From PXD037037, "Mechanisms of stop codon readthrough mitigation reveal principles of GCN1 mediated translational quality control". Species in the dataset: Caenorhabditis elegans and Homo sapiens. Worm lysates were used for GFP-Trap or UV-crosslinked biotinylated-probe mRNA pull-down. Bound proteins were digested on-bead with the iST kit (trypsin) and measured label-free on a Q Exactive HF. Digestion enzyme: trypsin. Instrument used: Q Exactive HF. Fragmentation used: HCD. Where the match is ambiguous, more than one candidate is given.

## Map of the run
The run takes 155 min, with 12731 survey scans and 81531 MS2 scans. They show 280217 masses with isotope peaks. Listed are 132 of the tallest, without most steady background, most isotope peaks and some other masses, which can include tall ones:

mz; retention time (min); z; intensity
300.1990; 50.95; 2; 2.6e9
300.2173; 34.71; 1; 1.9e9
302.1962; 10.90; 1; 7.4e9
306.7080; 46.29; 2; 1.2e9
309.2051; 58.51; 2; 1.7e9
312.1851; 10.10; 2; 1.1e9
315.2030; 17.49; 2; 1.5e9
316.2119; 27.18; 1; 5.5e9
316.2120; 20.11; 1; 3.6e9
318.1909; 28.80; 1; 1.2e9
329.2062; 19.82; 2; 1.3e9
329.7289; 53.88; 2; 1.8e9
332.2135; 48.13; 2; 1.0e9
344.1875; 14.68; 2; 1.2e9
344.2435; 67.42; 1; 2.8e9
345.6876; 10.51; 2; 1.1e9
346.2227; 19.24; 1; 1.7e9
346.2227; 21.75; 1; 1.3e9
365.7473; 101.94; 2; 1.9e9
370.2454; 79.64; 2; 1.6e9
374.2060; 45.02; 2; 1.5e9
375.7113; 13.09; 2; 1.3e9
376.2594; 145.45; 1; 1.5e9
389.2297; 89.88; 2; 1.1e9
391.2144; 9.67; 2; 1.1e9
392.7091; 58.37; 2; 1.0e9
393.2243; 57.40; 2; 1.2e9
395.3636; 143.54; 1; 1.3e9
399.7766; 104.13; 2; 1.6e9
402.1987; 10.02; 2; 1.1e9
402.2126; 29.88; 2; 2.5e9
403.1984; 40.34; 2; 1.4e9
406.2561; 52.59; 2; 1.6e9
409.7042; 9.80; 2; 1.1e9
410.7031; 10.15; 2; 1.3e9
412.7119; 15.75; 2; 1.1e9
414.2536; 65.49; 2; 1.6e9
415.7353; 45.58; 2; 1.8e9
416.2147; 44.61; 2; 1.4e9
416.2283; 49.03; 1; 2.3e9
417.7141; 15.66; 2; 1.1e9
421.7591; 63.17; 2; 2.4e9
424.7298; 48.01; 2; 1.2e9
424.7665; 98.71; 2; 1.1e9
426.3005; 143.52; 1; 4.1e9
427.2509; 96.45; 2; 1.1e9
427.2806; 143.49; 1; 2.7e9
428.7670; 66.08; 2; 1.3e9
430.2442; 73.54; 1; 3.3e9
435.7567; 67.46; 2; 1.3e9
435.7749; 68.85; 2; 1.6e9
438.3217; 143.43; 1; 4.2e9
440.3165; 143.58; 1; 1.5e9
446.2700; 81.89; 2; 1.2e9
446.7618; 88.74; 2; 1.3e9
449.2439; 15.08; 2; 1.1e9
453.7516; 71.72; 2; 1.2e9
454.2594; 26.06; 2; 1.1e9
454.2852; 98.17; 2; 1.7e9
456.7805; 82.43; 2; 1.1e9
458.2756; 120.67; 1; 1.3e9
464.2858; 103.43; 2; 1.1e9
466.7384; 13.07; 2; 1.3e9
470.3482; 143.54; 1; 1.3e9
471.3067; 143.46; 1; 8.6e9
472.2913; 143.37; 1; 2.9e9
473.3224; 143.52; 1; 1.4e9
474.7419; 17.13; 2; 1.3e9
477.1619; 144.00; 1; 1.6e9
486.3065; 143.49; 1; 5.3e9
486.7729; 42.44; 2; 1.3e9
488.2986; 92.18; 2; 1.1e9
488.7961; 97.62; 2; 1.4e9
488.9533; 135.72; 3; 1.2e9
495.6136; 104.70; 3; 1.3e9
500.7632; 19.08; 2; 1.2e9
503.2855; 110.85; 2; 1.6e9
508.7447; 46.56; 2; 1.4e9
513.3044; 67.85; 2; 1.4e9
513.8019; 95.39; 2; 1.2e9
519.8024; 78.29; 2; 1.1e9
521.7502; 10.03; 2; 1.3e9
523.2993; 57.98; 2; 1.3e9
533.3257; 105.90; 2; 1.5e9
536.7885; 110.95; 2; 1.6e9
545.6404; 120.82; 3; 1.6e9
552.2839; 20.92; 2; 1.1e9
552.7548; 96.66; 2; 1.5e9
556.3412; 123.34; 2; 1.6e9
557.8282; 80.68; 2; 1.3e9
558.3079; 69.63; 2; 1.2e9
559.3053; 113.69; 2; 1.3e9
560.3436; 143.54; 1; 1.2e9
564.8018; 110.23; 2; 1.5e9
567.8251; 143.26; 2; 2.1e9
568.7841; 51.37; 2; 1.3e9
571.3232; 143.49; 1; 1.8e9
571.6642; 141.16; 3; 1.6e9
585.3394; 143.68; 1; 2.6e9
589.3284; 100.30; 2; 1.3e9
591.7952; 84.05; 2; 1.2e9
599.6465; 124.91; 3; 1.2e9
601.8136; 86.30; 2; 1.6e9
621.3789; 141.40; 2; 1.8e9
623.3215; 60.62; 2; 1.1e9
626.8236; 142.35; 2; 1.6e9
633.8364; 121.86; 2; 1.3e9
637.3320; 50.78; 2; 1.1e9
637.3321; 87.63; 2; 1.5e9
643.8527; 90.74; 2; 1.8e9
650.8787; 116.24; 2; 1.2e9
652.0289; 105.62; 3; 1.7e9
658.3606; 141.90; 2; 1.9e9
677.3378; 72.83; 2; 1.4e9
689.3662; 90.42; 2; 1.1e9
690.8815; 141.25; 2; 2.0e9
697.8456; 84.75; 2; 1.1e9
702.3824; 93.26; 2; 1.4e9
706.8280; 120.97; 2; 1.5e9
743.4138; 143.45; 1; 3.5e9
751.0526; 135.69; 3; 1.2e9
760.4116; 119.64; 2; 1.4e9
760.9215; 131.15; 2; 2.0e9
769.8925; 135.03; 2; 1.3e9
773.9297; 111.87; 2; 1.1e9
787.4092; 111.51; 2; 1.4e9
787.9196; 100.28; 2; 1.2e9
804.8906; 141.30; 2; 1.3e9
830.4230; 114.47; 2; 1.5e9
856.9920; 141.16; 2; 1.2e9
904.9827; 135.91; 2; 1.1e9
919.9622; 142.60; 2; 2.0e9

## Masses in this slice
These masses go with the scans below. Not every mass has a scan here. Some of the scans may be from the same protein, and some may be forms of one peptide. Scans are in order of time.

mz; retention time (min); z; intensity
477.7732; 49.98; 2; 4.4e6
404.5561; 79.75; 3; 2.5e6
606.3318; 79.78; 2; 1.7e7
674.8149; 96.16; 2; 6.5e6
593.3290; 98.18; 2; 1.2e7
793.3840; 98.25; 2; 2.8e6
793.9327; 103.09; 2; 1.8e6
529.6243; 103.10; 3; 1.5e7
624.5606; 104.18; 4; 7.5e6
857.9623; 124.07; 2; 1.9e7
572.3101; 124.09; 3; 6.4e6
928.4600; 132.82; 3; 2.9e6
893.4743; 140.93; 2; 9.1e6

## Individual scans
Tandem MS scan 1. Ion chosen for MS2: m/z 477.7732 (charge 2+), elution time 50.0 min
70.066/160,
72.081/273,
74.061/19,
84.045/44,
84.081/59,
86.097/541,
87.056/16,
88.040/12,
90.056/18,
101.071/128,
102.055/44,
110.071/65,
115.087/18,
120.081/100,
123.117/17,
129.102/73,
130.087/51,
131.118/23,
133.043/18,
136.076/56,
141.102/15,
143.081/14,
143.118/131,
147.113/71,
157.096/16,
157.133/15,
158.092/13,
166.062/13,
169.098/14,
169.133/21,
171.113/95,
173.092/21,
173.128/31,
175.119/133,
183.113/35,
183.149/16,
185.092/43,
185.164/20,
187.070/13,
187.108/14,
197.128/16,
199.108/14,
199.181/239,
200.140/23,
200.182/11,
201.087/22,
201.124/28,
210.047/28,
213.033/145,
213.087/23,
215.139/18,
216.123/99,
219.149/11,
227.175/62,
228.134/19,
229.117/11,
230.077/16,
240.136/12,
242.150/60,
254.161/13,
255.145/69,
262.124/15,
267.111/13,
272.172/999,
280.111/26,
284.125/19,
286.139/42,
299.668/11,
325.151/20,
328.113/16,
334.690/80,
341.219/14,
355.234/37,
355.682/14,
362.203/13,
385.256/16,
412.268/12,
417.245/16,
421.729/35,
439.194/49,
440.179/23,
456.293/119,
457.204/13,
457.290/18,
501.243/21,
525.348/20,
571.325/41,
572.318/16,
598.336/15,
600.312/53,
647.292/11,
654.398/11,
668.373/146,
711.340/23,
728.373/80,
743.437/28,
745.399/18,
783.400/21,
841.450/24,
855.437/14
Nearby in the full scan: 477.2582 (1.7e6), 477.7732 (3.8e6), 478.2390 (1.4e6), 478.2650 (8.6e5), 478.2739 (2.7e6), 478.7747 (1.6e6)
Proposed peptide: ILQVNDPR (confidence 98%)
Source protein: Calponin-homology (CH) domain-containing protein (fln-1, U4PBJ9)
Labelled peaks:
y_1: 175.119
y_2: 272.172
y_4: 501.243
y_5: 600.312
y_6: 728.373
y_7: 841.450
b_2: 227.175
b_3: 355.234
y_1-NH3: 158.092
y_2-H2O: 254.161
y_2-NH3: 255.145
y_6-NH3: 711.340
y_6-H2O(2+): 355.682
a_2: 199.181
int(DP-CO): 185.092
int(QV-CO): 200.140
int(DP): 213.087
int(QV): 228.134
int(ND): 230.077
int(LQ): 242.150
int(LQV): 341.219
int(QVND): 457.204
imm P: 70.066
imm V: 72.081
imm Q-NH3: 84.045
imm L/I: 86.097
imm N: 87.056
imm D: 88.040
imm Q: 101.071
a_2 M+1: 200.182

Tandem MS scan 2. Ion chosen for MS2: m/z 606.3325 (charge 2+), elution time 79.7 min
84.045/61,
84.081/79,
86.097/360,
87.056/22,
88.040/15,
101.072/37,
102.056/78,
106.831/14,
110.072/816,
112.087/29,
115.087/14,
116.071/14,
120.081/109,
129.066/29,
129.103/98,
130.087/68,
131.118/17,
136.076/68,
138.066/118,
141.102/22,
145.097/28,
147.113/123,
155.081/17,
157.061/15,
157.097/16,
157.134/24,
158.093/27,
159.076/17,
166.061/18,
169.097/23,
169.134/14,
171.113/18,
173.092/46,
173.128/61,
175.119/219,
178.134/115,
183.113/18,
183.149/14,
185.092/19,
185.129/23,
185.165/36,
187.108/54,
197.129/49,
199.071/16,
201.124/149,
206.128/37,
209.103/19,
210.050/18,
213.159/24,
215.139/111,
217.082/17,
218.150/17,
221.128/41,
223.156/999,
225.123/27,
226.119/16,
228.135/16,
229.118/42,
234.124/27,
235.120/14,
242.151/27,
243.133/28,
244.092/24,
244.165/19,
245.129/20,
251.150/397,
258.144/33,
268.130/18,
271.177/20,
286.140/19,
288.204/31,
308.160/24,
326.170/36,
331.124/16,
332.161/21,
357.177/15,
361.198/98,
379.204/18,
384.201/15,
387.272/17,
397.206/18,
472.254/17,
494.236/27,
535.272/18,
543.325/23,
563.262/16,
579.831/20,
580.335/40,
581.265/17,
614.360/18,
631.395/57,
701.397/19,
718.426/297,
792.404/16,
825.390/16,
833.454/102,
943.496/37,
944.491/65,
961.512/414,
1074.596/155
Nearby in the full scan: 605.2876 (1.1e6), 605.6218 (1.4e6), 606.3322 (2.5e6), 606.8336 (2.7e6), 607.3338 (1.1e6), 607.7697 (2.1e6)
Proposed peptide: HIQDSPFVLR (confidence 99%)
Source protein: Calponin-homology (CH) domain-containing protein (fln-1, U4PBJ9)
Labelled peaks:
y_1: 175.119
y_2: 288.204
y_3: 387.272
y_5: 631.395
y_6: 718.426
y_7: 833.454
y_8: 961.512
y_9: 1074.596
b_2: 251.150
b_4: 494.236
b_5: 581.265
b_7: 825.390
y_1-NH3: 158.093
y_2-NH3: 271.177
y_6-NH3: 701.397
y_8-H2O: 943.496
y_8-NH3: 944.491
y_8-H2O(2+): 472.254
b_3-H2O: 361.198
b_5-H2O: 563.262
a_2: 223.156
int(SP-CO): 157.097
int(SP): 185.092
int(VL-CO): 185.165
int(VL): 213.159
int(IQ): 242.151
int(QD): 244.092
int(PF): 245.129
int(QDS): 331.124
int(SPF): 332.161
int(IQD): 357.177
imm Q-NH3: 84.045
imm L/I: 86.097
imm D: 88.040
imm Q: 101.072
imm H: 110.072
imm R-NH3: 112.087
imm F: 120.081

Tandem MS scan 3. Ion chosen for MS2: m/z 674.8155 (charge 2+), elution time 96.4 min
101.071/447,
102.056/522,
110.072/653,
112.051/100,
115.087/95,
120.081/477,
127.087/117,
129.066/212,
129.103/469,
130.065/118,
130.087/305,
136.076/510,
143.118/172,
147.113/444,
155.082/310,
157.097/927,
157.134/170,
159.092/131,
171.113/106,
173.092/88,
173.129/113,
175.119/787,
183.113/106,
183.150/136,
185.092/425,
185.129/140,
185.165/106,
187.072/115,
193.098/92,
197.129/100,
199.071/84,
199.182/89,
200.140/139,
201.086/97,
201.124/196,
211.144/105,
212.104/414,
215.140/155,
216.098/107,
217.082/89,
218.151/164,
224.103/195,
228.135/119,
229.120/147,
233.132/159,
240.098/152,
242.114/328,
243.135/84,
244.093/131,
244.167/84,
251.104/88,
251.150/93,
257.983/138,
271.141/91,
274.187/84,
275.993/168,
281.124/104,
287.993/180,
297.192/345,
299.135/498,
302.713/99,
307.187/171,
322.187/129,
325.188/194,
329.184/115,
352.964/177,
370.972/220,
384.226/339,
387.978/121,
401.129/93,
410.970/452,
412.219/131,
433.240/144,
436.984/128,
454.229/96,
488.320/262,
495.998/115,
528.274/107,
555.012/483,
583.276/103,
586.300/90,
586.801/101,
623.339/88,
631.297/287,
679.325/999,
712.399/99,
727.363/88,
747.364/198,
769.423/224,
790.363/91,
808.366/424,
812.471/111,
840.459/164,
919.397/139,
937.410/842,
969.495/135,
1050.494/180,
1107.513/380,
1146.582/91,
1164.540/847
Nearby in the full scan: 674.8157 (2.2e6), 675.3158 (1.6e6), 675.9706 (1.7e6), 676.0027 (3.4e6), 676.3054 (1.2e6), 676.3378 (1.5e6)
Proposed peptide: no peptide assigned

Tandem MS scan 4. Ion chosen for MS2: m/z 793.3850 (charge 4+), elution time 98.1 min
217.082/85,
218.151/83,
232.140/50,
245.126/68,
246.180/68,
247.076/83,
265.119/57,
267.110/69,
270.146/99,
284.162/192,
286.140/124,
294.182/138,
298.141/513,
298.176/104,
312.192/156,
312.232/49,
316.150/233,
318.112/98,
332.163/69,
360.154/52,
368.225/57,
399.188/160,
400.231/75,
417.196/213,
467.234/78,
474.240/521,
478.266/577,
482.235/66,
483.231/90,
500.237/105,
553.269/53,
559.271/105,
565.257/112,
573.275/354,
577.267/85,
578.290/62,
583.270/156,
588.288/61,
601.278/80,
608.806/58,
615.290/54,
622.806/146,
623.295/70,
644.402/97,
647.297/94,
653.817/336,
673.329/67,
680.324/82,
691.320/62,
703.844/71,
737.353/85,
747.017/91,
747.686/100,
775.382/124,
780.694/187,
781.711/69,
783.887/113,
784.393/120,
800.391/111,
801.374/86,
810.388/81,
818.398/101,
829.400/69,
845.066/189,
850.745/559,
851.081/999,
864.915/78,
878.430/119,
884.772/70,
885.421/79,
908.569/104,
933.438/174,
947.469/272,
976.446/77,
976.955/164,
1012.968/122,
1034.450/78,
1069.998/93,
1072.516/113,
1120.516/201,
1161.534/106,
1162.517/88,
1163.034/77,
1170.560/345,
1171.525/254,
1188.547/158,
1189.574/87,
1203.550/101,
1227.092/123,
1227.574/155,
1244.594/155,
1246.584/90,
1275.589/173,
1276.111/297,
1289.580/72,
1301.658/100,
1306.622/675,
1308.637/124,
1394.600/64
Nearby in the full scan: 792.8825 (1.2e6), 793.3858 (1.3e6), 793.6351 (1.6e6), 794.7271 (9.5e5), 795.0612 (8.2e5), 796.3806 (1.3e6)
Proposed peptide: DSLTTTPITTNASHEGHVPFDVRDC(+57.02)GNVK picked at isotope +2 (confidence 85%); alternatively DSLTTTPITTN(+0.98)ASHEGHVPFDVRDC(+57.02)GNVK picked at isotope +1 (confidence 15%)
The 1 Da shift has two readings: isotope or deamidation.
Source protein: Calponin-homology (CH) domain-containing protein (fln-1, U4PBJ9)
Labelled peaks (best match):
y_2: 246.180
y_5: 577.267
y_8: 947.469
y_8(2+): 474.240
y_11: 1306.622
y_11(2+): 653.817
y_14(2+): 800.391
y_15(2+): 864.915
y_16(2+): 933.438
y_17(2+): 976.955
y_20(3+): 747.017
y_21(2+): 1170.560
y_21(3+): 780.694
y_22(2+): 1227.092
y_22(3+): 818.398
y_23(2+): 1275.589
y_23(3+): 850.745
b_3: 316.150
b_4: 417.196
y_11-NH3: 1289.580
y_21-H2O(2+): 1161.534
b_3-H2O: 298.141
b_4-H2O: 399.188
b_5-H2O: 500.237
b_6-H2O: 601.278
int(TPI-H2O): 294.182
int(TPI): 312.192
int(PFD): 360.154
y_23(3+) M+1: 851.081

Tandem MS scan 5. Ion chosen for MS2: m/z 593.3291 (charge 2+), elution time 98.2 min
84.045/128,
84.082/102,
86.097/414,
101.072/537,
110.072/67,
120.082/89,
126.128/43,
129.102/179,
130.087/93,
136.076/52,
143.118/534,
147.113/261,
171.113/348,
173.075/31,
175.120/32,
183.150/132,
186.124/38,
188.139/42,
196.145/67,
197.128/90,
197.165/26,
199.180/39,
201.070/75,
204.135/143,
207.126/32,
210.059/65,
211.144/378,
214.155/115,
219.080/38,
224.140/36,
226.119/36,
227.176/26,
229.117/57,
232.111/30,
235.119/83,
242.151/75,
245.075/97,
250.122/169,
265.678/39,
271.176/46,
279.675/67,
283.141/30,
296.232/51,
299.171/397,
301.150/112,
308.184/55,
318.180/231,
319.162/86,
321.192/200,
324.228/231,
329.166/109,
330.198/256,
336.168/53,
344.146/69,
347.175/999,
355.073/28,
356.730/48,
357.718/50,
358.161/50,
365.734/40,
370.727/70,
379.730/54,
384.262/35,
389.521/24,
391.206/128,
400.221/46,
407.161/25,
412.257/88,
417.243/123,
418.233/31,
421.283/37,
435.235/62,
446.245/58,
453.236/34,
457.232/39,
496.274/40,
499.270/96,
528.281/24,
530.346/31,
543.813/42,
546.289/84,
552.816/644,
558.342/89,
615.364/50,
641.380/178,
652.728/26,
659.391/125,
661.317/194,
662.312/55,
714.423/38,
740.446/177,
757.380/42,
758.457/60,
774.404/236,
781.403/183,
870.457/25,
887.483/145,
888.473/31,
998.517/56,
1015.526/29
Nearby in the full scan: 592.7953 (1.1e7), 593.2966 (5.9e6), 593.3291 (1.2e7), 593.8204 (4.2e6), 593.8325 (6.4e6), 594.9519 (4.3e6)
Proposed peptide: GLQLIDEVNGK (confidence 99%)
Source protein: Calponin-homology (CH) domain-containing protein (fln-1, U4PBJ9)
Labelled peaks:
y_1: 147.113
y_2: 204.135
y_3: 318.180
y_4: 417.243
y_5: 546.289
y_6: 661.317
y_7: 774.404
y_8: 887.483
b_2: 171.113
b_3: 299.171
b_4: 412.257
y_1-H2O: 129.102
y_1-NH3: 130.087
y_2-H2O: 186.124
y_3-NH3: 301.150
y_4-NH3: 400.221
y_5-H2O: 528.281
y_7-NH3: 757.380
y_8-NH3: 870.457
y_8-H2O(2+): 435.235
y_9-NH3: 998.517
y_9-H2O(2+): 499.270
a_2: 143.118
a_3: 271.176
a_4: 384.262
int(DEV): 344.146
int(IDE): 358.161
int(IDEV): 457.232
imm E-H2O: 84.045
imm K-NH3: 84.082
imm L/I: 86.097
imm Q: 101.072

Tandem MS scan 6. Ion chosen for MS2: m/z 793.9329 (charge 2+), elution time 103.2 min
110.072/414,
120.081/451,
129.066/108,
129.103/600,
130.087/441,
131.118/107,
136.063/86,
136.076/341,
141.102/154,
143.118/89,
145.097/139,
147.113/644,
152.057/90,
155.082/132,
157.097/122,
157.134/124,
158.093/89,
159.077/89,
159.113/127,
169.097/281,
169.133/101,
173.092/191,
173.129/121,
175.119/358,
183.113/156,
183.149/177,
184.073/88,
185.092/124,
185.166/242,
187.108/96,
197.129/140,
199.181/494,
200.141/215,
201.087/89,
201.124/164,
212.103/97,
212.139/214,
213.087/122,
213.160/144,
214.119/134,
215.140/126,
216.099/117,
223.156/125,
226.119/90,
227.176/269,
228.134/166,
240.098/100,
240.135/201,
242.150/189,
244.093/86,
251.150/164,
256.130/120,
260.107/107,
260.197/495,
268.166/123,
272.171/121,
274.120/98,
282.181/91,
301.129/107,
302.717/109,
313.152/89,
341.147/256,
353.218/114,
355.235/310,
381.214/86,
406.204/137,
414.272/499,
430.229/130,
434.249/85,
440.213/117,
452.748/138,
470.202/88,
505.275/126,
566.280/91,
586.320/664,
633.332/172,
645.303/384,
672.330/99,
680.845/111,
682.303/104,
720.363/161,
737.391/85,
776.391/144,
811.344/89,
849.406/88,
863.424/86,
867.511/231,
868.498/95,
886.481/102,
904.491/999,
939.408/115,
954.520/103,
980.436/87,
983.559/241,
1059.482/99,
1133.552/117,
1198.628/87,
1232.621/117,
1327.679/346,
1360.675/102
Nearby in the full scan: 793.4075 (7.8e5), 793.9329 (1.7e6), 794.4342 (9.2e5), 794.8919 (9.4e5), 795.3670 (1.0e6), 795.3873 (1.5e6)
Against scan 1, the neutral mass is about 632.32 Da heavier. Recurring here: that scan's b_2 and b_3. Shifted by that mass: that scan's y_2 to 904.491 (y_7 here), y_4 to 1133.552 (y_9 here), y_5 to 1232.621 (y_10 here), y_6 to 1360.675 (y_11 here).
Proposed peptide: ILQVNDPREFDLK (confidence 99%)
Source protein: Calponin-homology (CH) domain-containing protein (fln-1, U4PBJ9)
Labelled peaks:
y_1: 147.113
y_2: 260.197
y_7: 904.491
y_7(2+): 452.748
y_9: 1133.552
y_10: 1232.621
y_11: 1360.675
y_11(2+): 680.845
y_12(2+): 737.391
b_2: 227.176
b_3: 355.235
b_11: 1327.679
y_1-H2O: 129.103
y_1-NH3: 130.087
y_4-NH3: 505.275
y_5-H2O: 633.332
y_7-H2O: 886.481
y_11-NH3(2+): 672.330
a_2: 199.181
int(PREFD): 645.303
imm F: 120.081

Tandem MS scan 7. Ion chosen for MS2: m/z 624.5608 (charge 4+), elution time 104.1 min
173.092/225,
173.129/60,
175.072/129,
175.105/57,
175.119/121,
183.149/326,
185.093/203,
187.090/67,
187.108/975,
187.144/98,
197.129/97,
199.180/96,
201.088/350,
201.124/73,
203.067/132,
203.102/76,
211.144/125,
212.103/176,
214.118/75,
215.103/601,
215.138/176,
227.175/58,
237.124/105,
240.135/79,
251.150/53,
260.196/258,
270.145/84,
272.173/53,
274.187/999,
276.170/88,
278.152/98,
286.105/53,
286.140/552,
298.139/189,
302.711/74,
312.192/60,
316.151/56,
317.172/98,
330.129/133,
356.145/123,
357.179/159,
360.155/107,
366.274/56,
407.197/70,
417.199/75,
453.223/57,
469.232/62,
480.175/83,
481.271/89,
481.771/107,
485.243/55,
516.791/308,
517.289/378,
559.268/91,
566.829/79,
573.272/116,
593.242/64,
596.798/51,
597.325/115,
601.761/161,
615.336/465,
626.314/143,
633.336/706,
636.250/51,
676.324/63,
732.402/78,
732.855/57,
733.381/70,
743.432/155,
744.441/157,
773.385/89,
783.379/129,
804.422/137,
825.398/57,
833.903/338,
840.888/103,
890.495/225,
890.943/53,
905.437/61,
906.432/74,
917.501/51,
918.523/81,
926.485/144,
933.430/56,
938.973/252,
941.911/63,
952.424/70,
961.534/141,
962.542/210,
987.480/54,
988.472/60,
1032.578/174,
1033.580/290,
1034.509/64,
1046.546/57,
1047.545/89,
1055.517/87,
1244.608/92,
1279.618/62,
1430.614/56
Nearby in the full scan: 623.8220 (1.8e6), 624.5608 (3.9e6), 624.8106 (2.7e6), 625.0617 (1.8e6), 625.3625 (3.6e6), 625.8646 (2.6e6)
Proposed peptide: DSLTTTPITTNASHEGHVPFDVR (confidence 99%)
Source protein: Calponin-homology (CH) domain-containing protein (fln-1, U4PBJ9)
Labelled peaks:
y_1: 175.119
y_2: 274.187
y_5: 633.336
y_5(2+): 317.172
y_6: 732.402
y_8: 926.485
y_10(2+): 596.798
y_11: 1279.618
y_13(2+): 732.855
y_14(2+): 783.379
y_15(2+): 833.903
y_17(2+): 938.973
y_17(3+): 626.314
b_2: 203.067
b_3: 316.151
b_4: 417.199
b_3-H2O: 298.139
a_2: 175.072
int(TPI): 312.192
int(PFD): 360.155

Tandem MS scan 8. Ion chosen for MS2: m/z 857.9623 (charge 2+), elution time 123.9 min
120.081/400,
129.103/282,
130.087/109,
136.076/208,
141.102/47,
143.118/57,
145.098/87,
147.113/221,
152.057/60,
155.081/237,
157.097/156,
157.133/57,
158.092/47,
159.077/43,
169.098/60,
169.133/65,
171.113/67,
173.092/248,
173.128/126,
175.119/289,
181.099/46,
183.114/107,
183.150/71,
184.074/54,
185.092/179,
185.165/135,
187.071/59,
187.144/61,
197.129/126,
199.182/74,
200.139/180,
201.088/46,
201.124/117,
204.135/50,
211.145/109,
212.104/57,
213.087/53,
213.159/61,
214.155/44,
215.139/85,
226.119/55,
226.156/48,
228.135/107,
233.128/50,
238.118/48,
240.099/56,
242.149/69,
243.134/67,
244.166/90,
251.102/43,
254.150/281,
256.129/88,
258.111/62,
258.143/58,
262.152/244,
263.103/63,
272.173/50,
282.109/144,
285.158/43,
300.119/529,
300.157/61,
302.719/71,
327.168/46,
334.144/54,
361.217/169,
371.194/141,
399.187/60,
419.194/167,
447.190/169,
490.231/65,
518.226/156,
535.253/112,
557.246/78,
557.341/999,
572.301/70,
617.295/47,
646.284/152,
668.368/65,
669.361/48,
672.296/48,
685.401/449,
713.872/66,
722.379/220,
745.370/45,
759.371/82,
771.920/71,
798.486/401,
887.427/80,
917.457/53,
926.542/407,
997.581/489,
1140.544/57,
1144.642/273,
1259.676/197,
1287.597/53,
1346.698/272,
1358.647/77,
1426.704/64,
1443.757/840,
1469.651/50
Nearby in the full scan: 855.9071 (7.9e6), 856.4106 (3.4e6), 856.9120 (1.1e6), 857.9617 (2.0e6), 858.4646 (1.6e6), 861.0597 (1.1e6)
Proposed peptide: ATVPSDFAQLQPVVSR (confidence 99%)
Source protein: Calponin-homology (CH) domain-containing protein (fln-1, U4PBJ9)
Labelled peaks:
y_1: 175.119
y_2: 262.152
y_3: 361.217
y_5: 557.341
y_6: 685.401
y_7: 798.486
y_8: 926.542
y_9: 997.581
y_10: 1144.642
y_11: 1259.676
y_12: 1346.698
y_13: 1443.757
y_13(2+): 722.379
y_14(2+): 771.920
b_2: 173.092
y_1-NH3: 158.092
y_6-NH3: 668.368
y_13-NH3(2+): 713.872
b_2-H2O: 155.081
b_3-H2O: 254.150
a_2: 145.098
a_3: 244.166
int(PS-CO): 157.097
int(VP-CO): 169.133
int(TV-CO): 173.128
int(TV-H2O): 183.114
int(PS): 185.092
int(VP): 197.129
int(TV): 201.124
int(QL-CO): 214.155
int(QP): 226.119
int(QL): 242.149
int(DF): 263.103
int(PSD-H2O): 282.109
int(PSD): 300.119
int(VPSD): 399.187
int(PSDF): 447.190
int(PSDFA): 518.226
int(PSDFAQ): 646.284
imm F: 120.081

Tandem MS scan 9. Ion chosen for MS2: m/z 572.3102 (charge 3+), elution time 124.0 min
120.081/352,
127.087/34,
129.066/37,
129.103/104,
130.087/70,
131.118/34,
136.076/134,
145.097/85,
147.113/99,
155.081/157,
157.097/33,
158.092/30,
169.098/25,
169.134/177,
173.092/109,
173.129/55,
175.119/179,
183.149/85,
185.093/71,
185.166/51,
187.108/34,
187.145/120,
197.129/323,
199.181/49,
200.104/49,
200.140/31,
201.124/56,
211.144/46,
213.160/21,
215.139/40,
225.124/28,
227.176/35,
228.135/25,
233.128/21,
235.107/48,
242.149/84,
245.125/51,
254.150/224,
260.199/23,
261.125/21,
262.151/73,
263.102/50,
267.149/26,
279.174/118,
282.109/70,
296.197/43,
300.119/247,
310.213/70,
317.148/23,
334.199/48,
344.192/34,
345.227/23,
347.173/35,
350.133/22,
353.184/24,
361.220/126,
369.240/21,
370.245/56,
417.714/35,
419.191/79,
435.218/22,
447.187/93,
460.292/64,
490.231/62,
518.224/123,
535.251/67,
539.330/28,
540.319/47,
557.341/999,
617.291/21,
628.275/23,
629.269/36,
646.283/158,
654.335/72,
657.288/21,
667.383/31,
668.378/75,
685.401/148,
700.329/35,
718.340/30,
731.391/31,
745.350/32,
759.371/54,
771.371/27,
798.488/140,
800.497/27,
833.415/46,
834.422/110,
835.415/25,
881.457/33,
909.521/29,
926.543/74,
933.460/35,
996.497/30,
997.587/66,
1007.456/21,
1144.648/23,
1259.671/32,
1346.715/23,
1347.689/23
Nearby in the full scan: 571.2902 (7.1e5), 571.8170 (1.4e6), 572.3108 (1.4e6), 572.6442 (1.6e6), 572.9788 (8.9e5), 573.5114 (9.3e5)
The same neutral mass as scan 8, at another charge and at about the same time. The peaks in common include that scan's y_5, y_6, y_7, y_8, y_9, y_10, y_11 and y_12.
Proposed peptide: ATVPSDFAQLQPVVSR (confidence 99%)
Source protein: Calponin-homology (CH) domain-containing protein (fln-1, U4PBJ9)
Labelled peaks:
y_1: 175.119
y_2: 262.151
y_3: 361.220
y_4: 460.292
y_5: 557.341
y_5(2+): 279.174
y_6: 685.401
y_7: 798.488
y_8: 926.543
y_9: 997.587
y_10: 1144.648
y_11: 1259.671
y_12: 1346.715
b_2: 173.092
b_7: 718.340
y_1-NH3: 158.092
y_2-NH3: 245.125
y_3-NH3: 344.192
y_5-H2O: 539.330
y_5-NH3: 540.319
y_6-H2O: 667.383
y_6-NH3: 668.378
y_6-H2O(2+): 334.199
y_8-NH3: 909.521
b_2-H2O: 155.081
b_3-H2O: 254.150
b_7-H2O: 700.329
b_8-H2O: 771.371
a_2: 145.097
int(PS-CO): 157.097
int(VS-H2O): 169.098
int(VP-CO): 169.134
int(TV-CO): 173.129
int(PS): 185.093
int(VS): 187.108
int(VP): 197.129
int(AQ): 200.104
int(TV): 201.124
int(DF-CO): 235.107
int(QL): 242.149
int(DF): 263.102
int(PSD-H2O): 282.109
int(PVV): 296.197
int(PSD): 300.119
int(FAQ): 347.173
int(SDF): 350.133
int(PSDF): 447.187
int(PSDFA): 518.224
int(PSDFAQ): 646.283
imm F: 120.081

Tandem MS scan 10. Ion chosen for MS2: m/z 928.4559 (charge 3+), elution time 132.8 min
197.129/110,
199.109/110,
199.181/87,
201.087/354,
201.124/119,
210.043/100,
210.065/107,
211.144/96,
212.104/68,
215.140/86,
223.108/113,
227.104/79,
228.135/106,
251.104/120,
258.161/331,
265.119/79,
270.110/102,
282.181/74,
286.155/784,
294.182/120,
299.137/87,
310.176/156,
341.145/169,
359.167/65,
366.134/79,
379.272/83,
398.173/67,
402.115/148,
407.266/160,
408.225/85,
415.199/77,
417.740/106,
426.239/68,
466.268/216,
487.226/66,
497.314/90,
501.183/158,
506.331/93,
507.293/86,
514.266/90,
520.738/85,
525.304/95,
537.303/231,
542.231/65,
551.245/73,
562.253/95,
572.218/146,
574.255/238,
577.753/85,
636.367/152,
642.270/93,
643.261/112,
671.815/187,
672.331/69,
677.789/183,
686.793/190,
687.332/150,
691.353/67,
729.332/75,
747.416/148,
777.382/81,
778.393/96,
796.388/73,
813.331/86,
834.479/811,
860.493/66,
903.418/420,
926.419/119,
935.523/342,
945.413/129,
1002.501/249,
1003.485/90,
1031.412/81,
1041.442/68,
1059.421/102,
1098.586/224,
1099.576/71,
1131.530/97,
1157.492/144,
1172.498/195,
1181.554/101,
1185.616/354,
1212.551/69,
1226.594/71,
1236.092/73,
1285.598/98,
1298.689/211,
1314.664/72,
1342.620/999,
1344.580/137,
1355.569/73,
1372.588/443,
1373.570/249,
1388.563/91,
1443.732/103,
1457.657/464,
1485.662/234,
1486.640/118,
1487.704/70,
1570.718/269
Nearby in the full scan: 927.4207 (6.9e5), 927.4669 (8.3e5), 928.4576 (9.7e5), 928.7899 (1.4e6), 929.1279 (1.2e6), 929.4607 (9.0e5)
Proposed peptide: AEIGC(+57.02)Q(+0.98)ERPDGSAILSYTPTVAGVYK (confidence 90%)
Source protein: Calponin-homology (CH) domain-containing protein (fln-1, U4PBJ9)
Labelled peaks:
y_2: 310.176
y_4: 466.268
y_5: 537.303
y_6: 636.367
y_8: 834.479
y_8(2+): 417.740
y_9: 935.523
y_10: 1098.586
y_11: 1185.616
y_12: 1298.689
b_2: 201.087
b_8: 945.413
b_10: 1157.492
b_13: 1372.588
b_13(2+): 686.793
b_14: 1485.662
y_23-H2O(2+): 1226.594
b_12-H2O(2+): 642.270
b_13-NH3: 1355.569
b_13-H2O(2+): 677.789
a_13: 1344.580
int(VAG): 228.135
int(PDG): 270.110
int(PTVAGV): 525.304

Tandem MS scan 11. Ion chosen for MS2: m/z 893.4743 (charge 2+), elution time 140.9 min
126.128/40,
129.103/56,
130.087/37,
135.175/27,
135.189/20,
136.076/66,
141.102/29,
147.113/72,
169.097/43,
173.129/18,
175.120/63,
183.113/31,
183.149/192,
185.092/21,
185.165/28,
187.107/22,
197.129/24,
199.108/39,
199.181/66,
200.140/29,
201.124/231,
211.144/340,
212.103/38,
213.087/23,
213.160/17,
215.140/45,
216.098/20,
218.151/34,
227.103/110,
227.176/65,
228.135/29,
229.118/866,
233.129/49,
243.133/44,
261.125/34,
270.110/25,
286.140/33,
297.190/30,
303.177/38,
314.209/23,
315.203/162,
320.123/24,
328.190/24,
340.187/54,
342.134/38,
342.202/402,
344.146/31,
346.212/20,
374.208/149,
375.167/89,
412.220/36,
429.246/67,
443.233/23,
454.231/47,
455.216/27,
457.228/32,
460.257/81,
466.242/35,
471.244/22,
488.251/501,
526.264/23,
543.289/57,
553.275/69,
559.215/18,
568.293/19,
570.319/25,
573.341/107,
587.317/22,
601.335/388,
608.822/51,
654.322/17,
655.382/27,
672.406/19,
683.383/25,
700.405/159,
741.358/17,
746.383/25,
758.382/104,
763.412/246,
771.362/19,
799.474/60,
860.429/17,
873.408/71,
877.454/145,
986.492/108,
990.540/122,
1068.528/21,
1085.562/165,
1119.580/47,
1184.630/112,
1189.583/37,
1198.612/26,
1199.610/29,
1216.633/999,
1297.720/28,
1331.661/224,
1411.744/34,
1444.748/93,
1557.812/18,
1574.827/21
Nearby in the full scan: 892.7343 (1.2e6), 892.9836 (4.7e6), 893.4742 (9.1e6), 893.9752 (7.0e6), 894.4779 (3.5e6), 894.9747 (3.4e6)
Proposed peptide: VEILDPELNPISYGAR (confidence 99%)
Source protein: Calponin-homology (CH) domain-containing protein (fln-1, U4PBJ9)
Labelled peaks:
y_1: 175.120
y_3: 303.177
y_4: 466.242
y_5: 553.275
y_7: 763.412
y_8: 877.454
y_9: 990.540
y_10: 1119.580
y_11: 1216.633
y_11(2+): 608.822
y_12: 1331.661
y_13: 1444.748
b_2: 229.118
b_3: 342.202
b_5: 570.319
y_7-NH3: 746.383
y_8-NH3: 860.429
y_11-H2O: 1198.612
y_11-NH3: 1199.610
a_2: 201.124
a_3: 314.209
int(PI-CO): 183.149
int(DP-CO): 185.092
int(PE-CO): 199.108
int(IL-CO): 199.181
int(LN-CO): 200.140
int(PI): 211.144
int(NP): 212.103
int(DP): 213.087
int(EI-CO): 215.140
int(PE): 227.103
int(IL): 227.176
int(LN): 228.135
int(EI): 243.133
int(PEL): 340.187
int(NPIS): 412.220
int(PELN): 454.231
int(LDPE): 455.216
int(EILD): 471.244
imm Y: 136.076

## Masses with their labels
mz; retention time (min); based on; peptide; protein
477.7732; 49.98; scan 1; ILQVNDPR; fln-1
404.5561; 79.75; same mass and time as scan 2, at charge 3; HIQDSPFVLR; fln-1
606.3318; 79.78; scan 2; HIQDSPFVLR; fln-1
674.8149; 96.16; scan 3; no label; -
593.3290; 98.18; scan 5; GLQLIDEVNGK; fln-1
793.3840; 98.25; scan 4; DSLTTTPITTNASHEGHVPFDVRDC(+57.02)GNVK picked at isotope +2; fln-1
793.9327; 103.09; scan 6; ILQVNDPREFDLK; fln-1
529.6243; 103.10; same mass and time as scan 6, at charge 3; ILQVNDPREFDLK; fln-1
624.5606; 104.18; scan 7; DSLTTTPITTNASHEGHVPFDVR; fln-1
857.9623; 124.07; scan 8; ATVPSDFAQLQPVVSR; fln-1
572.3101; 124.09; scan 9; ATVPSDFAQLQPVVSR; fln-1
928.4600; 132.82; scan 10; AEIGC(+57.02)Q(+0.98)ERPDGSAILSYTPTVAGVYK; fln-1
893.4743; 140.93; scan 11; VEILDPELNPISYGAR; fln-1

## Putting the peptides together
- Scans 1, 2, 4, 5, 6, 7, 8, 9, 10 and 11: 9 peptides of Calponin-homology (CH) domain-containing protein (fln-1, U4PBJ9). These scans cover residues 272-284, 590-615, 624-633, 680-695, 868-878, 1060-1075 and 1133-1161 of its 2259 residues.